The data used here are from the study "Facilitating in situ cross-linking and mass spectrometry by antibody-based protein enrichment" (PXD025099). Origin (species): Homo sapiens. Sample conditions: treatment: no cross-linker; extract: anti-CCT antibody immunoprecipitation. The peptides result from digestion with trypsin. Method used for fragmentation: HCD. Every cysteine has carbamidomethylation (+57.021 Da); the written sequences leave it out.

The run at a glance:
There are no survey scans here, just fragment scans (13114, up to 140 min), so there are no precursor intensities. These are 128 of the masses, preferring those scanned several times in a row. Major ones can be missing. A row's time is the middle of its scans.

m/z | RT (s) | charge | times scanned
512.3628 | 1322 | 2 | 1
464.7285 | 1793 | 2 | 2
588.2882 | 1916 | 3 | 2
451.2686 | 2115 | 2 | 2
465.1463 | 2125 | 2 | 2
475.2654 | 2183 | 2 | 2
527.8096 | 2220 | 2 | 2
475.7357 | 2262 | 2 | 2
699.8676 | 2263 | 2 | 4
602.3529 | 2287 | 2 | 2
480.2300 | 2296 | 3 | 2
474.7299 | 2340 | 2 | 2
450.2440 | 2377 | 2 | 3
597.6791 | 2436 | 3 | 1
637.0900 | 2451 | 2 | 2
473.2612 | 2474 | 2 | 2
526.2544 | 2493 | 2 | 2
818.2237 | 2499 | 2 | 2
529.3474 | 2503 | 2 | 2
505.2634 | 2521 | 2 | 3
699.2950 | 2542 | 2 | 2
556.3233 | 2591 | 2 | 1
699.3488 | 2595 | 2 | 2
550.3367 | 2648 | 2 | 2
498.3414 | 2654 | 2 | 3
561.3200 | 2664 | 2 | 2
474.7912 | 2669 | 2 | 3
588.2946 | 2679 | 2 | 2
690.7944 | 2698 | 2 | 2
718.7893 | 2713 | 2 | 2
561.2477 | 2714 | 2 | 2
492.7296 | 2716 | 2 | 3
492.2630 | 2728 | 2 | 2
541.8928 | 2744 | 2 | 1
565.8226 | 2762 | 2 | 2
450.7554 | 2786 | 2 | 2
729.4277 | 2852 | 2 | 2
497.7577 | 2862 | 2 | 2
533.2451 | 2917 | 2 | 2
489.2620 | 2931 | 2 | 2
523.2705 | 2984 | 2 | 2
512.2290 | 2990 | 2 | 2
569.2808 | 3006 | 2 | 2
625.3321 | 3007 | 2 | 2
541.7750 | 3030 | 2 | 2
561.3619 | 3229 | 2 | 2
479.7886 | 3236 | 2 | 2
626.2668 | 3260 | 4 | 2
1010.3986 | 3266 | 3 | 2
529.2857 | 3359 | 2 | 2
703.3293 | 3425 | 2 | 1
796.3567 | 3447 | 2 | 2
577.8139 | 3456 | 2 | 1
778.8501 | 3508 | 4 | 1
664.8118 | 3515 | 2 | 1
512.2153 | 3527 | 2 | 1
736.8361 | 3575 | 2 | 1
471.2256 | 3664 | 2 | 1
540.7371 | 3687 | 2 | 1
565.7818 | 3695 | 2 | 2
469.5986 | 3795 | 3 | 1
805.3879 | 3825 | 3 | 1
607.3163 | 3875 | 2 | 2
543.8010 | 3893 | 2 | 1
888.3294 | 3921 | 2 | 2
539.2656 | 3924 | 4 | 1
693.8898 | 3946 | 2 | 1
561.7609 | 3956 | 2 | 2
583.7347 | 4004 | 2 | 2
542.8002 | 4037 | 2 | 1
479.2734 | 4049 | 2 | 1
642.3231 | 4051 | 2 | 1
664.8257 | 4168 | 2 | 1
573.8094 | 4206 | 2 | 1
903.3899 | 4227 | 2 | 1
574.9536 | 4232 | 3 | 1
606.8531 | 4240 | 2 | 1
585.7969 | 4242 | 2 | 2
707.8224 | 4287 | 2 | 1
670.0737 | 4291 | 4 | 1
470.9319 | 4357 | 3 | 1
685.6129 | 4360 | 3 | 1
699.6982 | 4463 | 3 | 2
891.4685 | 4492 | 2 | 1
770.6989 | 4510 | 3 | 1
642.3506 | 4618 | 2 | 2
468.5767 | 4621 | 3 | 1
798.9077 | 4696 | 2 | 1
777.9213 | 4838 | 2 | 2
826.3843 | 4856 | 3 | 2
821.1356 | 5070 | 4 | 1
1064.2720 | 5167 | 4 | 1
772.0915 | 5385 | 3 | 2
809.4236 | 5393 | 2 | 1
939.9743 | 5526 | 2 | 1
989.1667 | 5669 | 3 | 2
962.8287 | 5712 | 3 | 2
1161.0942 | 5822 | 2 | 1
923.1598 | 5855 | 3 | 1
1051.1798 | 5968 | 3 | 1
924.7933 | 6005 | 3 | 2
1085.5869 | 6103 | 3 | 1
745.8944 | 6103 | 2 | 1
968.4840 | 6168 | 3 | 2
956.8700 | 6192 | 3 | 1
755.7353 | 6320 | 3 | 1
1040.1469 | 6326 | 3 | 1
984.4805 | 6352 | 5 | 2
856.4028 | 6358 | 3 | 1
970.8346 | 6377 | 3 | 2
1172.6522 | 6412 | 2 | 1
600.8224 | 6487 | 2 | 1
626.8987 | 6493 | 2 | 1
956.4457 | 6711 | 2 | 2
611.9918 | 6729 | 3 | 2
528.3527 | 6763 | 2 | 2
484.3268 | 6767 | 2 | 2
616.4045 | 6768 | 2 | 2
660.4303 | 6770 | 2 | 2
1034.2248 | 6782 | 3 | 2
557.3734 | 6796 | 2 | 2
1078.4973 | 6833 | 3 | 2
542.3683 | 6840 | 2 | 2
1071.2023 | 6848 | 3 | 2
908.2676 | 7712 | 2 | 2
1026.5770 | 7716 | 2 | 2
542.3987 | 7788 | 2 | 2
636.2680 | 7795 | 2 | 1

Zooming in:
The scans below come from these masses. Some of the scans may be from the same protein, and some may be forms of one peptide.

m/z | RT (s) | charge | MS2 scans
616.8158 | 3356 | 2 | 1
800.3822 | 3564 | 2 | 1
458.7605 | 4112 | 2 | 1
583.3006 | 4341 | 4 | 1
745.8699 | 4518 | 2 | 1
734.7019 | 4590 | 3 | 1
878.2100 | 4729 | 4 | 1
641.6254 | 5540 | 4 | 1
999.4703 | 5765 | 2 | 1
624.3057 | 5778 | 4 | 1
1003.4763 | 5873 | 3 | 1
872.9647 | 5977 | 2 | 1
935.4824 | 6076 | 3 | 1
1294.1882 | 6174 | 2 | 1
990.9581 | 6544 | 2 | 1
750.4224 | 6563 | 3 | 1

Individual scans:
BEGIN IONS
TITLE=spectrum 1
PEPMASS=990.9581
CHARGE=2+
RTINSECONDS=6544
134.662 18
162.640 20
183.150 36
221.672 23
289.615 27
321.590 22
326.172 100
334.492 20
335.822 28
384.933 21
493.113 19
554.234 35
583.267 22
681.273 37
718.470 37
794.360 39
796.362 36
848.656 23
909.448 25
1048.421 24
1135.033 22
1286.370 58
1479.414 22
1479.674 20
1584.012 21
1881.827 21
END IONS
Top hit: (-17.03)-QDEPIDLFMIEIMEM(+15.99)K (confidence 50%) / (-17.03)-QDEPIDLFMIEIM(+15.99)EMK (confidence 40%)
The fragments leave the site open.
Protein: T-complex protein 1 subunit zeta (CCT6A, P40227)
Fragment matches under the best match: int(PID) 326.17; b7 794.36; b6 681.27; y6 796.36; y4 554.23; y7 909.45

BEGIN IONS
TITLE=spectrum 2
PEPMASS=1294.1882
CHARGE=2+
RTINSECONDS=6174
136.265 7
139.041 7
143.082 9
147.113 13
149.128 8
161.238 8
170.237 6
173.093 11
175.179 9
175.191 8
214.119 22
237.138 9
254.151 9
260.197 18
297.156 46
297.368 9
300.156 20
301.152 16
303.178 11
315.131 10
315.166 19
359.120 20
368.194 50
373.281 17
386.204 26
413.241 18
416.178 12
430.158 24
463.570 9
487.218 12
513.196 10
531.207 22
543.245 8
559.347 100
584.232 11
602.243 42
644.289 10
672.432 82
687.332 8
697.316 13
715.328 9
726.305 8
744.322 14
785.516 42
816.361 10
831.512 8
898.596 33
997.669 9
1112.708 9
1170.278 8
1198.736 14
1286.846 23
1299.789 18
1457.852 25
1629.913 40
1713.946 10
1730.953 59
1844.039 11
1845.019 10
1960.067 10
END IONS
Top hit: (+43.01)-VATAQDDITGDGTTSNVLIIGELLK (confidence 85%) / none of these (confidence 15%)
Protein: T-complex protein 1 subunit zeta (CCT6A, P40227)
Fragment matches: y5 559.35; y6 672.43; y17 1730.95; b4-H2O 368.19; b3-H2O 297.16; y7 785.52; y16 1629.91; y8 898.60; b4 386.20; y14 1457.85; int(AQDD) 430.16; b2 214.12; int(IGE) 300.16; int(QDD) 359.12; b3 315.17; y12 1299.79; y2 260.20; int(IIGE) 413.24; y3 373.28; int(TAQ) 301.15; b7 744.32; y11 1198.74; y1 147.11; int(TAQD) 416.18; y18 1844.04; int(AT) 173.09; int(AQD) 315.13; y17-NH3 1713.95; y9 997.67; b1 143.08; b7-H2O 726.31

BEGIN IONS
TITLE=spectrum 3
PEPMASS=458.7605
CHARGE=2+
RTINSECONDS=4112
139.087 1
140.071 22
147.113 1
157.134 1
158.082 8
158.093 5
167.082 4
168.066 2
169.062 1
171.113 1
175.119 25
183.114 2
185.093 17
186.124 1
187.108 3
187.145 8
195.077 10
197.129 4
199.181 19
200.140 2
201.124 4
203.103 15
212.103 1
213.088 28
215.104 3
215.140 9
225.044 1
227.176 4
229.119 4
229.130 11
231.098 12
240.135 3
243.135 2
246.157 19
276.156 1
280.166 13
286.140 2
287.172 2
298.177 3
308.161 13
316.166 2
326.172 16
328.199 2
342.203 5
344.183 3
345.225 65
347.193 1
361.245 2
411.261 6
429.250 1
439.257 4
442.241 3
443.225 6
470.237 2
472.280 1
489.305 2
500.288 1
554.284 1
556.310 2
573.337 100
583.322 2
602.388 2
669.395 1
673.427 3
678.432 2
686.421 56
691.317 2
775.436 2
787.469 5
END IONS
Top hit: ETLIDVAR (confidence 99%)
Protein: T-complex protein 1 subunit zeta (CCT6A, P40227)
Fragment matches: y5 573.34; y3 345.23; y6 686.42; b2-H2O 213.09; y1 175.12; y2 246.16; int(LI-CO) 199.18; b3-H2O 326.17; a2 203.10; b2 231.10; y2-NH3 229.13; int(TL) 215.14; int(TL-CO) 187.15; y4-NH3 443.23; int(LID) 342.20; y7 787.47; y1-NH3 158.09; int(LI) 227.18; int(ID) 229.12; int(ID-CO) 201.12; int(TL-H2O) 197.13; b4-H2O 439.26; int(DV) 215.10; b3 344.18; int(DV-CO) 187.11; y4-H2O 442.24; int(DVA) 286.14; y5²⁺ 287.17; y3-NH3 328.20; y5-NH3 556.31; b5-H2O 554.28; int(VA) 171.11; y6-NH3 669.40

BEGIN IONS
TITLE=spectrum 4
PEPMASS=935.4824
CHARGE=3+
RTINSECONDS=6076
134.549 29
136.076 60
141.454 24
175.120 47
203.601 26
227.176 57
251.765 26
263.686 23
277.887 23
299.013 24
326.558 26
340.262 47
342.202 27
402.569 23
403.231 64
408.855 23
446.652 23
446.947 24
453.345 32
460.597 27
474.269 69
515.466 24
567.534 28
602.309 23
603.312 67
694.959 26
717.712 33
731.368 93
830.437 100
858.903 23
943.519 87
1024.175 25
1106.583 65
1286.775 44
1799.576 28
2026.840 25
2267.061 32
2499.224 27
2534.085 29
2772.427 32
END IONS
Top hit: ILLLDEATSALDAENEYLVQEALDR (confidence 90%)
Protein: ATP-binding cassette sub-family B member 10, mitochondrial (ABCB10, Q9NRK6)
Fragment matches: y7 830.44; y6 731.37; y8 943.52; y4 474.27; y5 603.31; y9 1106.58; y3 403.23; immonium Y 136.08; b2 227.18; y1 175.12; b3 340.26; b4 453.35; int(LLD) 342.20

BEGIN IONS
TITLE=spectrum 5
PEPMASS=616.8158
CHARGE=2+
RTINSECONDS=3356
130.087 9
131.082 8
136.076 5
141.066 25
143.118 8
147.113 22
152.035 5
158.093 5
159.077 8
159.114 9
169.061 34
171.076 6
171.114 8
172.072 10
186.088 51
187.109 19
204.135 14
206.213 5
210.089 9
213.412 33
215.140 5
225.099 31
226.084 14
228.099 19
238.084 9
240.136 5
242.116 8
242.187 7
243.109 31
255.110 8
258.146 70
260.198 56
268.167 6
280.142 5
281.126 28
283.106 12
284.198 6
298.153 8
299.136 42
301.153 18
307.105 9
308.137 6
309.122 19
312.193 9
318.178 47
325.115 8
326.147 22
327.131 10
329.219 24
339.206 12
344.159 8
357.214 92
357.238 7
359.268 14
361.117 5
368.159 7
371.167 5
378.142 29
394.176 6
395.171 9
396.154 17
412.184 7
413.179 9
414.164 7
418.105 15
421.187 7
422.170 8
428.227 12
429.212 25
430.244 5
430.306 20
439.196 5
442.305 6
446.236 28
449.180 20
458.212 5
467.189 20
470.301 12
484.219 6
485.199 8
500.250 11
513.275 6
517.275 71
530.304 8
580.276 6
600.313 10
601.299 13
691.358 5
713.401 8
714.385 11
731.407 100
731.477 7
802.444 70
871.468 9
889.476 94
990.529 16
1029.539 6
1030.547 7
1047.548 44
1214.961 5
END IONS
Top hit: ANGTSALTAQNGK (confidence 99%)
Protein: Nucleolar and coiled-body phosphoprotein 1 (NOLC1, Q14978)
Fragment matches: y7 731.41; y9 889.48; int(ALTA) 357.21; y5 517.28; y8 802.44; b2 186.09; y3 318.18; y11 1047.55; b2-NH3 169.06; b3 243.11; b3-H2O 225.10; y4 446.24; int(GT-H2O) 141.07; y4-NH3 429.21; y1 147.11; b4-H2O 326.15; y2-NH3 187.11; y3-NH3 301.15; y10 990.53; b3-NH3 226.08; y2 204.14; y6-NH3 601.30; y4-H2O 428.23; y5-NH3 500.25; y7-NH3 714.39; y6-H2O 600.31; b4-NH3 327.13; int(NG) 172.07; y1-NH3 130.09; b5-H2O 413.18; y9-H2O 871.47; int(GT) 159.08; b6-NH3 485.20; b4 344.16; int(GT-CO) 131.08; y7-H2O 713.40; y11-H2O isotope 1030.55; b5-NH3 414.16; b6-H2O 484.22; y11-H2O 1029.54; a2 158.09; int(LT) 215.14; int(AQNG) 371.17

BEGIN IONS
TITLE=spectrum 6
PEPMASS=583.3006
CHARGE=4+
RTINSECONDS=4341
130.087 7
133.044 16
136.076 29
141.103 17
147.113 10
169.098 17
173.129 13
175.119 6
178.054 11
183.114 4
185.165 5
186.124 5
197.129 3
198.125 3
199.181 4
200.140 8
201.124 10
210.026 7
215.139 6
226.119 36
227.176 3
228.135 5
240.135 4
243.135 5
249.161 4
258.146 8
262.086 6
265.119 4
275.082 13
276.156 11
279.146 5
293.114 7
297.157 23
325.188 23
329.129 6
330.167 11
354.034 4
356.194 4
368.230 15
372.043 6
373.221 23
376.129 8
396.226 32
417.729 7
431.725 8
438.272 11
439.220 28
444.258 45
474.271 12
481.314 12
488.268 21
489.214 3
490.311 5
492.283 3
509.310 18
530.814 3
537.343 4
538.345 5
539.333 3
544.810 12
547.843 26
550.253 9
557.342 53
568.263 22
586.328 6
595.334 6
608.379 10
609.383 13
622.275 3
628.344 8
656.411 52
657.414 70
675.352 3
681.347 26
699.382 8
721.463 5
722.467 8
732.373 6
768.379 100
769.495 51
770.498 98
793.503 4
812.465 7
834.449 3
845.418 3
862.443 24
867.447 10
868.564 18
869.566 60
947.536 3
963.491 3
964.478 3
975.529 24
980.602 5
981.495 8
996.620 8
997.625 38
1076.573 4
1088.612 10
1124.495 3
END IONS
Top hit: KRVEDAYILTCNVSLEYEK (confidence 99%)
Protein: T-complex protein 1 subunit zeta (CCT6A, P40227)
Fragment matches: y6 768.38; immonium Y 136.08; y3 439.22; y5 681.35; b7 862.44; b8 975.53; y4 568.26; b8²⁺ 488.27; immonium C(cam) 133.04; b9²⁺ 544.81; y2 276.16; int(SLE) 330.17; y7 867.45; y1 147.11; b9 1088.61; y4-H2O 550.25; y2-H2O 258.15; y8 981.50; b5 628.34; b6 699.38; b7²⁺ 431.73; int(TCN) 376.13; y1-NH3 130.09; b12²⁺ 732.37; b10²⁺ 595.33; b10-H2O²⁺ 586.33; b11²⁺ 675.35; a8 947.54; b7-NH3 845.42; y9-NH3 1124.50; a7 834.45; int(LTCN) 489.21

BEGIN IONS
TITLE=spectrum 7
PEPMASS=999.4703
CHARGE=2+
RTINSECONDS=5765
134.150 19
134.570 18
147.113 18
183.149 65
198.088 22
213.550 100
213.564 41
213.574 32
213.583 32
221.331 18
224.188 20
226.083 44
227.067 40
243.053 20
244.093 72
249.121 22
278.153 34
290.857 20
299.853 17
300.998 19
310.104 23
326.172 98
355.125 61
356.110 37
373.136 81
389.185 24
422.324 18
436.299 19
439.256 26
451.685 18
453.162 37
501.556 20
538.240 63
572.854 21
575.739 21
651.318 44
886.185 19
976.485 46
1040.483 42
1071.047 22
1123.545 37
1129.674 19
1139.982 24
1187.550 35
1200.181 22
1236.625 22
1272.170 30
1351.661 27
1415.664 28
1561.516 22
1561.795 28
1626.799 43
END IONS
Top hit: QDEPIDLFM(+15.99)IEIMEMK (confidence 99%)
Protein: T-complex protein 1 subunit zeta (CCT6A, P40227)
Fragment matches: int(PID) 326.17; b3 373.14; b2 244.09; y4 538.24; b3-H2O 355.13; y8-CH4SO 976.49; b2-H2O 226.08; y5 651.32; y8 1040.48; b2-NH3 227.07; b4-NH3 453.16; b3-NH3 356.11; y9 1187.55; y2 278.15; y13-CH4SO 1561.80; y11 1415.66; y11-CH4SO 1351.66; int(PIDL) 439.26; y3-H2O 389.19; y1 147.11

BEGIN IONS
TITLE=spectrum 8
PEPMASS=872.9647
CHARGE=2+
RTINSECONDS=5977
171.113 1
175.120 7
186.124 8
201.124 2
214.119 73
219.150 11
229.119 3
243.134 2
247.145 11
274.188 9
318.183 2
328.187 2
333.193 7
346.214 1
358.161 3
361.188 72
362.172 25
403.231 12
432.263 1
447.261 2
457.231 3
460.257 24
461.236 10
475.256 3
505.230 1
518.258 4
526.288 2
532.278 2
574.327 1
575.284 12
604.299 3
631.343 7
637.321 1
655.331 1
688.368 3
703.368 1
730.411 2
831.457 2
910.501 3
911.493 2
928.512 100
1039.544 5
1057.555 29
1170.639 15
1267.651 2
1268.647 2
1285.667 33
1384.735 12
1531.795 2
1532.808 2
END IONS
Top hit: VDIFVKDVQPGSVADR (confidence 85%) / none of these (confidence 15%)
Protein: InaD-like protein (PATJ, Q8NI35)
Fragment matches: y3 361.19; b12 1285.67; y4 460.26; b13 1384.74; y1 175.12; y6 604.30; b4 475.26; b12-NH3 1268.65; b12-H2O 1267.65; b3 328.19; a4 447.26; b5 574.33

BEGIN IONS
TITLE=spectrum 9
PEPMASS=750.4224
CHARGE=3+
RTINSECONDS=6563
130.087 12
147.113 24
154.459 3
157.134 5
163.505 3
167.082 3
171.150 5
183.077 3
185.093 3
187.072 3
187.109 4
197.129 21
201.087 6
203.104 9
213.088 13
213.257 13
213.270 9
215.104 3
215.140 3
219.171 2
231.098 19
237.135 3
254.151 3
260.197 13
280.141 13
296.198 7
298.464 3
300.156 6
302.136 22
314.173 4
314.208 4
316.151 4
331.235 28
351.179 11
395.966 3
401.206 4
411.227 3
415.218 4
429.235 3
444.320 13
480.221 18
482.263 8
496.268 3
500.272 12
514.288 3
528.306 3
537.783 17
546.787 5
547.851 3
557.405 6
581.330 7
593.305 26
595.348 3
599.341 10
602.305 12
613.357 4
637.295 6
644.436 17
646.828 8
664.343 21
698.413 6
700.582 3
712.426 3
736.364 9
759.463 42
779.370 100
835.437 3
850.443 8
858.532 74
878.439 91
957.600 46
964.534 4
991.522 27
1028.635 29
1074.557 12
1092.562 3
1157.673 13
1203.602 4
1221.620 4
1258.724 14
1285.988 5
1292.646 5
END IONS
Top hit: (+43.01)-VHAELADVLTEAVVDSILAIK (confidence 80%) / none of these (confidence 20%)
Protein: T-complex protein 1 subunit zeta (CCT6A, P40227), if the peptide is right
Fragment matches: b7 779.37; b8 878.44; y8 858.53; y9 957.60; y7 759.46; y10 1028.64; y3 331.24; b9 991.52; b5 593.31; y1 147.11; int(TEA) 302.14; int(LT-H2O) 197.13; b6 664.34; int(TE) 231.10; b4 480.22; y6 644.44; b10-H2O²⁺ 537.78; y12 1258.72; y11 1157.67; y2 260.20; int(TE-H2O) 213.09; b2 280.14; y4 444.32; b11-H2O²⁺ 602.31; y1-NH3 130.09; b10-H2O 1074.56; b3 351.18; int(TE-CO) 203.10; a8 850.44; b12²⁺ 646.83; int(AE) 201.09; y5 557.41; int(LAD) 300.16; b10²⁺ 546.79; b12 1292.65; b11-H2O 1203.60; int(TEAV) 401.21; int(LTEA) 415.22; int(DSI) 316.15; int(AEL) 314.17; int(DV-CO) 187.11; y3-NH3 314.21; b11 1221.62; int(DV) 215.10; b9²⁺ 496.27; int(DVLT) 429.24; b10 1092.56; int(LT) 215.14; int(AE-H2O) 183.08; int(AD) 187.07

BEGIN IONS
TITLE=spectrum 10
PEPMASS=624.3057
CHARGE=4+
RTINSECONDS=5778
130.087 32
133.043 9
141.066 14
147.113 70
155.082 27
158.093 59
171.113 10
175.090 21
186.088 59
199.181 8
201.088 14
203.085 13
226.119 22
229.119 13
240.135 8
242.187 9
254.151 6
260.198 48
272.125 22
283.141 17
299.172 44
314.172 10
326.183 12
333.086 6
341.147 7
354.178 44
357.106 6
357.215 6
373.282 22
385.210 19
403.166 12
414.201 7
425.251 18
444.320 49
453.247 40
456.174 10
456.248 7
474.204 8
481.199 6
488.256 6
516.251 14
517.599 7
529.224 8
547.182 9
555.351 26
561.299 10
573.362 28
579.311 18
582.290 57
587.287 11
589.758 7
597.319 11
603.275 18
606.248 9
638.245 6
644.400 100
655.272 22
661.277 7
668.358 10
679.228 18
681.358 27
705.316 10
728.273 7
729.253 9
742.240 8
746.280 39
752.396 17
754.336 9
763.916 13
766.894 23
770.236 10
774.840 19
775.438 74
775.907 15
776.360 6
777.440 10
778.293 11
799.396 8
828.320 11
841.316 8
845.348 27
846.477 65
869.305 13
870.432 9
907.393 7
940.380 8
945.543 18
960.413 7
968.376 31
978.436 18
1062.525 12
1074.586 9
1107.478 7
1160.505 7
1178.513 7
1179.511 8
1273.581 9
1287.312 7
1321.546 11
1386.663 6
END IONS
Top hit: NAIDDGCVVPGAGAVEVAMAEALIK, carrying an aluminium ion in place of three protons (+23.958 Da) at an undetermined site (confidence 90%)
Protein: T-complex protein 1 subunit zeta (CCT6A, P40227)
Fragment matches: y6 644.40; y7 775.44; y1 147.11; y8 846.48; b2 186.09; a2 158.09; y4 444.32; y2 260.20; int(PGAGA) 354.18; b3 299.17; int(PGAGAV) 453.25; y1-NH3 130.09; b9 968.38; y5 573.36; int(PG) 155.08; y5-H2O 555.35; int(PGA) 226.12; y3 373.28; int(AEA) 272.13; int(AM-CO) 175.09; int(AEAL) 385.21; y9 945.54; int(PGAG) 283.14; int(AE) 201.09; int(ID) 229.12; b8 869.31; y16²⁺ 763.92; int(AM) 203.09; int(AMAE) 403.17; b14 1321.55; int(EAL) 314.17; int(AV) 171.11; b7 770.24; y10 1074.59; immonium C(cam) 133.04; y2-H2O 242.19; a8 841.32; a7 742.24; a9 940.38; b4 414.20; int(VPG) 254.15

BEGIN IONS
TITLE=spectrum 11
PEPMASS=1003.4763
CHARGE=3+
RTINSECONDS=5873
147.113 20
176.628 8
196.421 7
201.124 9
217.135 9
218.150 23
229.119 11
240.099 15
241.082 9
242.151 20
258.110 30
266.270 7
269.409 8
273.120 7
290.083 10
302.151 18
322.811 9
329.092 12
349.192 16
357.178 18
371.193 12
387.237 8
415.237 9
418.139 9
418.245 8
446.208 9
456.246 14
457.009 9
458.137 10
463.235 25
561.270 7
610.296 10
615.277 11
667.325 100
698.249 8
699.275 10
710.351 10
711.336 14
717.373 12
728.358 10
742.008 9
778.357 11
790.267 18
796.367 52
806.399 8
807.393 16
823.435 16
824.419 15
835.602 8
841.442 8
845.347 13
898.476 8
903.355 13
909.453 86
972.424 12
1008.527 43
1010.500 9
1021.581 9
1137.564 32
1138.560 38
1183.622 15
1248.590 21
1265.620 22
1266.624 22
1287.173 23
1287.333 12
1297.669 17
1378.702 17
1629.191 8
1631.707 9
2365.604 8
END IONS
Top hit: LDLNGNTLGEEGCEQLQEVLEGFNMAK (confidence 99%)
Protein: Ran GTPase-activating protein 1 (RANGAP1, P46060)
Fragment matches: y6 667.33; y8 909.45; y7 796.37; y9 1008.53; y10 isotope 1138.56; y10 1137.56; int(EQ) 258.11; y4 463.24; y2 218.15; y11 isotope 1266.62; y11 1265.62; int(QL) 242.15; y1 147.11; int(QEV) 357.18; y12 1378.70; y3 349.19; b8-H2O 823.44; b8-NH3 824.42; int(EQ-H2O) 240.10; b4 456.25; b7-NH3 711.34; int(EQL) 371.19; b2 229.12; y7-H2O 778.36; b7 728.36; int(CE) 290.08; b7-H2O 710.35; y4-NH3 446.21; a2 201.12; int(CEQ) 418.14; b8 841.44; int(GNT) 273.12

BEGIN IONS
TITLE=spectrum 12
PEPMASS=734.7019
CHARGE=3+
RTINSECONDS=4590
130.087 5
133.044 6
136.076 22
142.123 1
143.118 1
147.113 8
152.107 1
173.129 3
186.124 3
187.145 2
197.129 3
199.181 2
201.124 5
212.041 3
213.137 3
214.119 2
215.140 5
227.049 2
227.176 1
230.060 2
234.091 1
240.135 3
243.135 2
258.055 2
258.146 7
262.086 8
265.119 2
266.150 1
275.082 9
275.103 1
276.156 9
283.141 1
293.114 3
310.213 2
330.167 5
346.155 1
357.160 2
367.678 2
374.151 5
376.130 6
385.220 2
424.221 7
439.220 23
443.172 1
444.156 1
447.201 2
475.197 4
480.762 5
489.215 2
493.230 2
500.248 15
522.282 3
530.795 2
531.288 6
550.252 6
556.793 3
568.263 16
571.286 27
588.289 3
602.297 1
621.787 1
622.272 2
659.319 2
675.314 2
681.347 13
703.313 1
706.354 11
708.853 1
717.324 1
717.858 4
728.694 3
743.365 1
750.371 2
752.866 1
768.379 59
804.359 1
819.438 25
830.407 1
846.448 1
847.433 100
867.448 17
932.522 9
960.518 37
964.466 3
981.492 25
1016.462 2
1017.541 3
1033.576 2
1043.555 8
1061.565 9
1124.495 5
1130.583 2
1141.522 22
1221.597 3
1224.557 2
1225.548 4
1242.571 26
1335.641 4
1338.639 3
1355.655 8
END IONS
Relative to scan 6, the neutral mass is about 128.09 Da lighter. Recurring here: scan 6's y1, y2, y3, y4, y5, y6, y7 and y8. Shifted by that mass, divided by the ion's charge: scan 6's b5 to 500.25 (b4 here), b6 to 571.29 (b5 here), b7²⁺ to 367.68 (b6²⁺ here), b8 to 847.43 (b7 here), b8²⁺ to 424.22 (b7²⁺ here).
Top hit: RVEDAYILTCNVSLEYEK (confidence 99%)
Protein: T-complex protein 1 subunit zeta (CCT6A, P40227)
Fragment matches: b7 847.43; y6 768.38; b8 960.52; b5 571.29; y10 1242.57; y8 981.49; a7 819.44; y3 439.22; immonium Y 136.08; y9 1141.52; y7 867.45; y4 568.26; b4 500.25; y5 681.35; b9 1061.57; int(CN) 275.08; a8 932.52; y2 276.16; y1 147.11; b9-H2O 1043.56; y11 1355.66; int(TC) 262.09; y2-H2O 258.15; b7²⁺ 424.22; b9²⁺ 531.29; immonium C(cam) 133.04; int(TCN) 376.13; y4-H2O 550.25; int(LT) 215.14; int(CNV) 374.15; int(SLE) 330.17; y1-NH3 130.09; y9-NH3 1124.50; int(SL) 201.12; b8²⁺ 480.76; b12²⁺ 717.86; int(TCNV) 475.20; b11 1335.64; y10-NH3 1225.55; int(EY) 293.11; y11-NH3 1338.64; int(NV-CO) 186.12; y8-NH3 964.47; int(SL-CO) 173.13; int(LT-H2O) 197.13; prec-H2O³⁺ 728.69; b9-H2O²⁺ 522.28; b10 1221.60; int(LT-CO) 187.15; b11-H2O²⁺ 659.32; int(EY-CO) 265.12; b3 385.22; int(NV) 214.12; y6-H2O 750.37; int(LE) 243.14; int(LTCN) 489.22; int(SLEY) 493.23; int(IL-CO) 199.18; y10-H2O 1224.56; a9 1033.58; b6²⁺ 367.68; b10-H2O²⁺ 602.30; int(TC-CO) 234.09; y10²⁺ 621.79; int(EY-H2O) 275.10; int(IL) 227.18; b7-NH3 830.41; b6-NH3 717.32; b12-H2O²⁺ 708.85; b13-NH3²⁺ 752.87

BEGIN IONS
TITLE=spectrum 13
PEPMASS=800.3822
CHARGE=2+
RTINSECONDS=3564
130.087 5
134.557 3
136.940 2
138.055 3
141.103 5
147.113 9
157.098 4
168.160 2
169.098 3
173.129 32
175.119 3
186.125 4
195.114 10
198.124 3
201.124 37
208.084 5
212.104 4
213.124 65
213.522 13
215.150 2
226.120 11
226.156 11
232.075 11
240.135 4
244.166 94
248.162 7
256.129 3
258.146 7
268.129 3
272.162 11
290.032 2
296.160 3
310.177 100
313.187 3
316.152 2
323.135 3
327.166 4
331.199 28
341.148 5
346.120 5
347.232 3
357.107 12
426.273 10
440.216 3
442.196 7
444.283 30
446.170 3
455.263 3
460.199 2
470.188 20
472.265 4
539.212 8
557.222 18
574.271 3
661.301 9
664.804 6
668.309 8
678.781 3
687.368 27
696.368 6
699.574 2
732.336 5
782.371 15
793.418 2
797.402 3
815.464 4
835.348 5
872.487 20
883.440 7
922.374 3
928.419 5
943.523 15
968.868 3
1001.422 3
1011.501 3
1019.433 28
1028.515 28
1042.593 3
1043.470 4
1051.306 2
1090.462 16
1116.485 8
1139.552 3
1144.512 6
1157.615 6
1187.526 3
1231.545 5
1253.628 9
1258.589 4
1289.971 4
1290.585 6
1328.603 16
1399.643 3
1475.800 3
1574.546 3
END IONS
Top hit: TVAPSTCSKPTCPPP (confidence 99%)
Fragment matches: y3 310.18; a3 244.17; y2 213.12; b2 201.12; a2 173.13; y12 1328.60; int(KP) 226.16; b3 272.16; y2-H2O 195.11; int(PSTCSK) 661.30; y6 668.31; y8 883.44; b12 1290.59; y12²⁺ 664.80; y10 1144.51; y11 1231.55; int(AP-CO) 141.10; y9 1043.47; y13 1399.64; int(AP) 169.10; int(APS) 256.13; int(PSTC) 446.17; int(SKP) 313.19; b10-H2O 1011.50

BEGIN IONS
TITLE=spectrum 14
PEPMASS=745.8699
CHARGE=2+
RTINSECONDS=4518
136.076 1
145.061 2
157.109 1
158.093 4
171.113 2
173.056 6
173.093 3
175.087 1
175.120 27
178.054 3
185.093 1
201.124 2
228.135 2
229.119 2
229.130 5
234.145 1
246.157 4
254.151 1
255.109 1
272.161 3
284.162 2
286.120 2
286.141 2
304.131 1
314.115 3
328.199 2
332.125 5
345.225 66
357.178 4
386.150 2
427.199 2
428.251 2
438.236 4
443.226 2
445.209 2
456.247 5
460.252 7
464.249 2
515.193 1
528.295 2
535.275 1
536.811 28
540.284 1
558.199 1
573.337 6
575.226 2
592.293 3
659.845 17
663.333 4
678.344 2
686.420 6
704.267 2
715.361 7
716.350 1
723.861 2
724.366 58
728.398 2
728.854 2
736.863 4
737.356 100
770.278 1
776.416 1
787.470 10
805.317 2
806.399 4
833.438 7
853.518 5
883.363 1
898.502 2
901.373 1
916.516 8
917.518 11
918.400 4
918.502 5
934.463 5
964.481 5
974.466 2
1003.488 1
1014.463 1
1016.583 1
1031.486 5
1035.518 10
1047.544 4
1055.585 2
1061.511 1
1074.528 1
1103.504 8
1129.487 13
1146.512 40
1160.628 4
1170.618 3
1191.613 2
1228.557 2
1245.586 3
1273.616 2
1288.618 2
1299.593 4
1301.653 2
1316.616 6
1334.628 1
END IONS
Against scan 3, the neutral mass is about 574.22 Da heavier. Recurring here: that scan's y1, y2, y3, y5, y6 and y7. Shifted by that mass: scan 3's b2 to 805.32 (b6 here), b3 to 918.40 (b7 here).
Top hit: (+43.01)-EMDRETLIDVAR (confidence 85%) / none of these (confidence 15%)
Protein: T-complex protein 1 subunit zeta (CCT6A, P40227)
Fragment matches: prec-NH3²⁺ 737.36; y3 345.23; b9 1146.51; y9²⁺ 536.81; y1 175.12; y11²⁺ 659.85; b9-NH3 1129.49; y7 787.47; y8 916.52; y4 460.25; b1 173.06; y5 573.34; b11 1316.62; y6 686.42; y2-NH3 229.13; b8 1031.49; b7 918.40; prec-H2O²⁺ 736.86; y2 246.16; y1-NH3 158.09; b11-NH3 1299.59; b10 1245.59; y10-NH3 1170.62; int(DVA) 286.14; y3-NH3 328.20; y11-NH3 1301.65; y4-NH3 443.23; y9-NH3 1055.59; y8-H2O 898.50; int(ID-CO) 201.12; b4 575.23; int(VA) 171.11; y9-NH3²⁺ 528.30; b6 805.32; a1 145.06; b5 704.27; b10-NH3 1228.56; a11 1288.62; int(ID) 229.12; b4-NH3 558.20; b7-NH3 901.37; a8 1003.49; b8-NH3 1014.46; y1-H2O 157.11

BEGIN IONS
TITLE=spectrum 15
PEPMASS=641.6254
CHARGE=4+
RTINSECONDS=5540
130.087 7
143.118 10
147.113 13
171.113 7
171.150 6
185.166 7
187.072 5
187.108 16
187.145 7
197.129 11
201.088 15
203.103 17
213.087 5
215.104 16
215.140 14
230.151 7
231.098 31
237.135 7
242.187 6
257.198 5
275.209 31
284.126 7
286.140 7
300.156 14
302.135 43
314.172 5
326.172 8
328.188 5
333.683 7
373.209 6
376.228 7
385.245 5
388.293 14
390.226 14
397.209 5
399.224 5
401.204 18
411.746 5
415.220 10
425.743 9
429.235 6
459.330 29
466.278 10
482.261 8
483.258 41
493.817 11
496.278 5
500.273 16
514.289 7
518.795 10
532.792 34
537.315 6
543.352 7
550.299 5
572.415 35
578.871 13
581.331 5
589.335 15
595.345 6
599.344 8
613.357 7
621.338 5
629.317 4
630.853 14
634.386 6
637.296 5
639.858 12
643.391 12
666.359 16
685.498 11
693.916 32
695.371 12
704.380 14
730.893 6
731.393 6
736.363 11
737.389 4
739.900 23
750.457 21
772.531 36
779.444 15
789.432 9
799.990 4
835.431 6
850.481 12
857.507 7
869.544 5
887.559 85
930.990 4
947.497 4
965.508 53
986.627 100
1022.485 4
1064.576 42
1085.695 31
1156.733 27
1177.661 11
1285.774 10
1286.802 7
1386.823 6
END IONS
Top hit: TKVHAELADVLTEAVVDSILAIKK (confidence 99%)
Protein: T-complex protein 1 subunit zeta (CCT6A, P40227)
Fragment matches: y9 986.63; y8 887.56; b9 965.51; int(TEA) 302.14; b10 1064.58; b9²⁺ 483.26; y7 772.53; y5 572.42; b10²⁺ 532.79; y13²⁺ 693.92; int(TE) 231.10; y2 275.21; y10 1085.70; y4 459.33; y11 1156.73; b14²⁺ 739.90; y14²⁺ 750.46; int(TEAV) 401.20; int(TE-CO) 203.10; b6 666.36; int(DV) 215.10; int(DV-CO) 187.11; b11²⁺ 589.34; int(AE) 201.09; b7 779.44; b13²⁺ 704.38; b12-H2O²⁺ 630.85; int(LAD) 300.16; y3 388.29; int(LT) 215.14; b7²⁺ 390.23; y11²⁺ 578.87; y1 147.11; b8 850.48; b13-H2O²⁺ 695.37; b12²⁺ 639.86; y12²⁺ 643.39; b11 1177.66; y6 685.50; y9²⁺ 493.82; int(LT-H2O) 197.13; int(AV-CO) 143.12; b4 466.28; y12 1285.77; int(LTEA) 415.22; b8²⁺ 425.74; b15²⁺ 789.43; int(AV) 171.11; int(LT-CO) 187.15; b2 230.15; int(ADV) 286.14; b6²⁺ 333.68; y10²⁺ 543.35; int(VH) 237.14; y16²⁺ 857.51; int(TEA-H2O) 284.13; y1-NH3 130.09; int(IK) 242.19; y13 1386.82; b5 537.32; b14-H2O²⁺ isotope 731.39; y12-H2O²⁺ 634.39; int(DVLT) 429.24; b14-H2O²⁺ 730.89; int(SILA) 385.25; int(TE-H2O) 213.09; int(DVL) 328.19; int(LADV) 399.22; int(AD) 187.07; y8-H2O 869.54; int(AEL) 314.17; y2-H2O 257.20; y15²⁺ 799.99; b9-H2O 947.50; b18-H2O²⁺ 930.99

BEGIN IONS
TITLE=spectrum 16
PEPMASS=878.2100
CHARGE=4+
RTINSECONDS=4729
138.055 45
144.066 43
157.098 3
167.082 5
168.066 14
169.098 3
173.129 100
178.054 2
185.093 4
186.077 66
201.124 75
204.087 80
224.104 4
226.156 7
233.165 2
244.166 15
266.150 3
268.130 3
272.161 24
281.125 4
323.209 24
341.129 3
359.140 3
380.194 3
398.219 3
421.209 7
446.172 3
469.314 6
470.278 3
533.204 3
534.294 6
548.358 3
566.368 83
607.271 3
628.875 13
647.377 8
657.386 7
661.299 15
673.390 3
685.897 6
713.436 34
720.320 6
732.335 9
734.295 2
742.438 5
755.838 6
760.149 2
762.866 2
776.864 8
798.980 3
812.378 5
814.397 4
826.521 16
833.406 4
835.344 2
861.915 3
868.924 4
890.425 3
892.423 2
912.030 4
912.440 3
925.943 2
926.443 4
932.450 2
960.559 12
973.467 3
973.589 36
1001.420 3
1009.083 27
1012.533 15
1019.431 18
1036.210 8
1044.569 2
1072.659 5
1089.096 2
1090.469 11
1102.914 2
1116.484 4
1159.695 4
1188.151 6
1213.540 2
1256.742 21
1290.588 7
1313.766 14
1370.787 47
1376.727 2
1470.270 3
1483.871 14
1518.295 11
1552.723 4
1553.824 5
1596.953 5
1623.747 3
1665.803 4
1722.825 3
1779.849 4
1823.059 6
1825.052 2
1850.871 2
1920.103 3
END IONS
Top hit: TVAPSTCSKPTCPPPELLGGPSVFIFPPKPK + O-linked sugar of composition HexNAc1 (+203.079 Da) (site open) (confidence 90%)
Fragment matches: a2 173.13; y5 566.37; HexNAc oxonium 204.09; b2 201.12; HexNAc-H2O oxonium 186.08; y13 1370.79; HexNAc fragment oxonium 138.06; HexNAc fragment oxonium 144.07; y8 973.59; y6 713.44; y19²⁺ 1009.08; b3 272.16; int(PPK) 323.21; y11 1256.74; y7 826.52; y28³⁺ 1012.53; y2 244.17; int(PSTCSK) 661.30; y12 1313.77; HexNAc-2H2O oxonium 168.07; y14 1483.87; y11²⁺ 628.88; y18²⁺ 960.56; y28²⁺ 1518.30; y29³⁺ 1036.21; int(PPPELL) 647.38; y12²⁺ 657.39; b12 1290.59; y2-H2O 226.16; int(PPPE) 421.21; y13²⁺ 685.90; y4 469.31; y17 1823.06; int(PPPEL) 534.29; y22²⁺ 1188.15; y14²⁺ 742.44; y9 1072.66; y15 1596.95; y29²⁺ 1553.82; int(PS-H2O) 167.08; int(PS) 185.09; y17²⁺ 912.03; y10 1159.70; int(PTC) 359.14; int(PSTCS) 533.20; int(FPPK) 470.28; int(PSTC) 446.17; int(PTC-H2O) 341.13; int(AP) 169.10; b17²⁺ 912.44; y18 1920.10; int(PS-CO) 157.10; y15²⁺ 798.98; b9 932.45; Y0³⁺ 1102.91; y20²⁺ 1089.10

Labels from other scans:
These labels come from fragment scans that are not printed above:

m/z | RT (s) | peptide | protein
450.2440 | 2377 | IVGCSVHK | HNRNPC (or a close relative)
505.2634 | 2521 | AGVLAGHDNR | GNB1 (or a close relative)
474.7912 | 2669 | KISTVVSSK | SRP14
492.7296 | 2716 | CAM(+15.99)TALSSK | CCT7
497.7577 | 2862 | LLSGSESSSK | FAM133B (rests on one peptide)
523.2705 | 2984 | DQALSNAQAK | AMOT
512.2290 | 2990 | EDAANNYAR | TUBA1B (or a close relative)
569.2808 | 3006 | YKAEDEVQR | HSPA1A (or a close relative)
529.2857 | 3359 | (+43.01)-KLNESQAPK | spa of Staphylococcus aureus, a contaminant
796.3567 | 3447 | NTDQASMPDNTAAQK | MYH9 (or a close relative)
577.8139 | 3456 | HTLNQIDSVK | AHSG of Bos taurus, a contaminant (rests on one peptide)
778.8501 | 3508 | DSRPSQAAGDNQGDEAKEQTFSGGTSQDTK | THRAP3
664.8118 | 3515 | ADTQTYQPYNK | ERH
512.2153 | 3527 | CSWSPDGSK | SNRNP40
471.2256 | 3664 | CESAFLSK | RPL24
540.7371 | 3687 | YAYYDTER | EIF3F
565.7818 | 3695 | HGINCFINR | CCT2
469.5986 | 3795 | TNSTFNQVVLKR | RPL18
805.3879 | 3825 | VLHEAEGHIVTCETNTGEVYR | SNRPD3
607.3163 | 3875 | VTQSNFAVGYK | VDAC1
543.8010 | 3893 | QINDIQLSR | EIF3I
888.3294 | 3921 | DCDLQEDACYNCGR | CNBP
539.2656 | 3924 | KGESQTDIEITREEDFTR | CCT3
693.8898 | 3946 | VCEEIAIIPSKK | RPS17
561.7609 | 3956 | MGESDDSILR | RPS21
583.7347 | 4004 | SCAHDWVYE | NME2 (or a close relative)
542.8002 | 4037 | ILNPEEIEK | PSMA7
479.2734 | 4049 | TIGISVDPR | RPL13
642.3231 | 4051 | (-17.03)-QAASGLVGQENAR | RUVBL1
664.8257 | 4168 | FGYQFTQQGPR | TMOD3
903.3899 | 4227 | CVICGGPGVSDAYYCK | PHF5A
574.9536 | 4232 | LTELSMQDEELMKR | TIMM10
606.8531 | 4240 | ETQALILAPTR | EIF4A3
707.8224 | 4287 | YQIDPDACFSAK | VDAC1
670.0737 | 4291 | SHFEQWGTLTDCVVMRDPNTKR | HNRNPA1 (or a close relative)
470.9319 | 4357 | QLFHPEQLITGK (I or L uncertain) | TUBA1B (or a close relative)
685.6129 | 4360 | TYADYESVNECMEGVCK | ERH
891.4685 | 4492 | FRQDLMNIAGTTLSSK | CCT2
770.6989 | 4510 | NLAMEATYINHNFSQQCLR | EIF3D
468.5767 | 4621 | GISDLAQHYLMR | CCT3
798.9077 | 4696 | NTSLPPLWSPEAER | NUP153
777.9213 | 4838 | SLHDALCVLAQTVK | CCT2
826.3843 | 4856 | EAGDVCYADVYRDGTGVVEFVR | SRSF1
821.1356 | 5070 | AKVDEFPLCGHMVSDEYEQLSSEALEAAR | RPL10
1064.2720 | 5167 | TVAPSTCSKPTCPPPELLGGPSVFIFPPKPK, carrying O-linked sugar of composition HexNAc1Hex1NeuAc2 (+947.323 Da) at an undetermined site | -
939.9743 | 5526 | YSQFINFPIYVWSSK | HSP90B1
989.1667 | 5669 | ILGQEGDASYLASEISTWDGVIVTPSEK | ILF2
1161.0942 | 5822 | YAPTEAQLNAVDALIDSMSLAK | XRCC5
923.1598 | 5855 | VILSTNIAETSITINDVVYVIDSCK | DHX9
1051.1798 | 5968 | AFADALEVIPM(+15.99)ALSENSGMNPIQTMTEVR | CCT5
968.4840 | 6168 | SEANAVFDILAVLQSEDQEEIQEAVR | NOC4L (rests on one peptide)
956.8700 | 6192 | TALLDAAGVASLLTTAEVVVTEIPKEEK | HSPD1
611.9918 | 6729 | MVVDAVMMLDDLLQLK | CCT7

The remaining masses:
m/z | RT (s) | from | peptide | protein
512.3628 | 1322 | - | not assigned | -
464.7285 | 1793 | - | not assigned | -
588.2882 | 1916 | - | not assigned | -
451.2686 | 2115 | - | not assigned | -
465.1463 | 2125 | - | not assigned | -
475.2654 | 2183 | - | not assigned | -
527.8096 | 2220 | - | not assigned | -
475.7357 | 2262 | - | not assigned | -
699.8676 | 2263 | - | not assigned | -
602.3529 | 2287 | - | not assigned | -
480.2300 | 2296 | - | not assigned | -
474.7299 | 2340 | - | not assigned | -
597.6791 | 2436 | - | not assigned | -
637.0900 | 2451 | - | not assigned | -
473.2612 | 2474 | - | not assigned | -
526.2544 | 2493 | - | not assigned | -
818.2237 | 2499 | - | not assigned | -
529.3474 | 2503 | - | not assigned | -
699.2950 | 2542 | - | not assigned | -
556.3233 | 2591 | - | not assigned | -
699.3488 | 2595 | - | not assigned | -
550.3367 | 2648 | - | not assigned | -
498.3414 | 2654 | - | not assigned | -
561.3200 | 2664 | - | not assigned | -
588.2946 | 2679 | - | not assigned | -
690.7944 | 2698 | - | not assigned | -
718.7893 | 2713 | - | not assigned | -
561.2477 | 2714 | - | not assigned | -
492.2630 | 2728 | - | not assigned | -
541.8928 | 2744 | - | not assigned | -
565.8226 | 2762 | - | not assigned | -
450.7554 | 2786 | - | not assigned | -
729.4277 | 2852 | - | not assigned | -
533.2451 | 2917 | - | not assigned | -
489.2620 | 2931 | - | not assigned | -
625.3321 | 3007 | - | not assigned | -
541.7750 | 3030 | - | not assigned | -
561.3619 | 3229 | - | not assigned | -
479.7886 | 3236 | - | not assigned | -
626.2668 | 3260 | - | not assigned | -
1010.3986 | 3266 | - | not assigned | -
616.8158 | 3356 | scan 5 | ANGTSALTAQNGK | NOLC1
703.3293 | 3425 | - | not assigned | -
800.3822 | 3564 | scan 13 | TVAPSTCSKPTCPPP | -
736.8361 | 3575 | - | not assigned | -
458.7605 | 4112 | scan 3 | ETLIDVAR | CCT6A
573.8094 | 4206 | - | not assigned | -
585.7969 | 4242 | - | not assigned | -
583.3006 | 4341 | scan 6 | KRVEDAYILTCNVSLEYEK | CCT6A
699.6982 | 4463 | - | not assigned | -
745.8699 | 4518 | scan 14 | (+43.01)-EMDRETLIDVAR | CCT6A
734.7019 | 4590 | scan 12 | RVEDAYILTCNVSLEYEK | CCT6A
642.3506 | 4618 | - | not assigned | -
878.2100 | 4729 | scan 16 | TVAPSTCSKPTCPPPELLGGPSVFIFPPKPK with O-linked sugar of composition HexNAc1 (+203.079 Da) (unlocalised) | -
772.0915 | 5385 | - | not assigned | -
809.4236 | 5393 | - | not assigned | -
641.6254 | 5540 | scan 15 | TKVHAELADVLTEAVVDSILAIKK | CCT6A
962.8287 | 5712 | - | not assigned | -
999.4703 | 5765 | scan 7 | QDEPIDLFM(+15.99)IEIMEMK | CCT6A
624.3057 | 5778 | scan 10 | NAIDDGCVVPGAGAVEVAMAEALIK, carrying an aluminium ion in place of three protons (+23.958 Da) at an undetermined site | CCT6A
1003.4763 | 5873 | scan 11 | LDLNGNTLGEEGCEQLQEVLEGFNMAK | RANGAP1
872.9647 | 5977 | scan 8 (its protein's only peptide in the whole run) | VDIFVKDVQPGSVADR | PATJ (rests on one peptide)
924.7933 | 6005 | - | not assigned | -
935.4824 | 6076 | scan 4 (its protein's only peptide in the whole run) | ILLLDEATSALDAENEYLVQEALDR | ABCB10 (rests on one peptide)
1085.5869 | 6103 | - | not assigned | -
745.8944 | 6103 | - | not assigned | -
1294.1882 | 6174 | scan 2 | (+43.01)-VATAQDDITGDGTTSNVLIIGELLK | CCT6A
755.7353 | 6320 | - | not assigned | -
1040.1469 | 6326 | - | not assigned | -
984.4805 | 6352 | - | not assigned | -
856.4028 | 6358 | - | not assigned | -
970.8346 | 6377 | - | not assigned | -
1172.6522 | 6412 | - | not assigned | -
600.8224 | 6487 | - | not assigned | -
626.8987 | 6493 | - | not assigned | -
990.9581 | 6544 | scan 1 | (-17.03)-QDEPIDLFMIEIMEM(+15.99)K (site uncertain) | CCT6A
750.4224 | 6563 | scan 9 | (+43.01)-VHAELADVLTEAVVDSILAIK (uncertain) | CCT6A, if the peptide is right
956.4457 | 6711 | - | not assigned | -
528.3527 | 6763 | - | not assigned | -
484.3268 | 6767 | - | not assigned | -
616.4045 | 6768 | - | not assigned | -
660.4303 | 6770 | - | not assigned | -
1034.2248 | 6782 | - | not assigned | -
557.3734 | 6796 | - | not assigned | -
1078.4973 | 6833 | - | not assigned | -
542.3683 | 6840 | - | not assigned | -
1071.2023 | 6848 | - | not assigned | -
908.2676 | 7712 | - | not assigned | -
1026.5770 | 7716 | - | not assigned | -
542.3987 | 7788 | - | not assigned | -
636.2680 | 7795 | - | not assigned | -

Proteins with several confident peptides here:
- Scans 1, 2, 3, 6, 7, 10, 12, 14 and 15: 8 peptides of T-complex protein 1 subunit zeta (CCT6A, P40227). These scans cover residues 80-104, 142-153, 158-197, 223-241 and 400-424 of its 531 residues. Scan 9 may belong here too.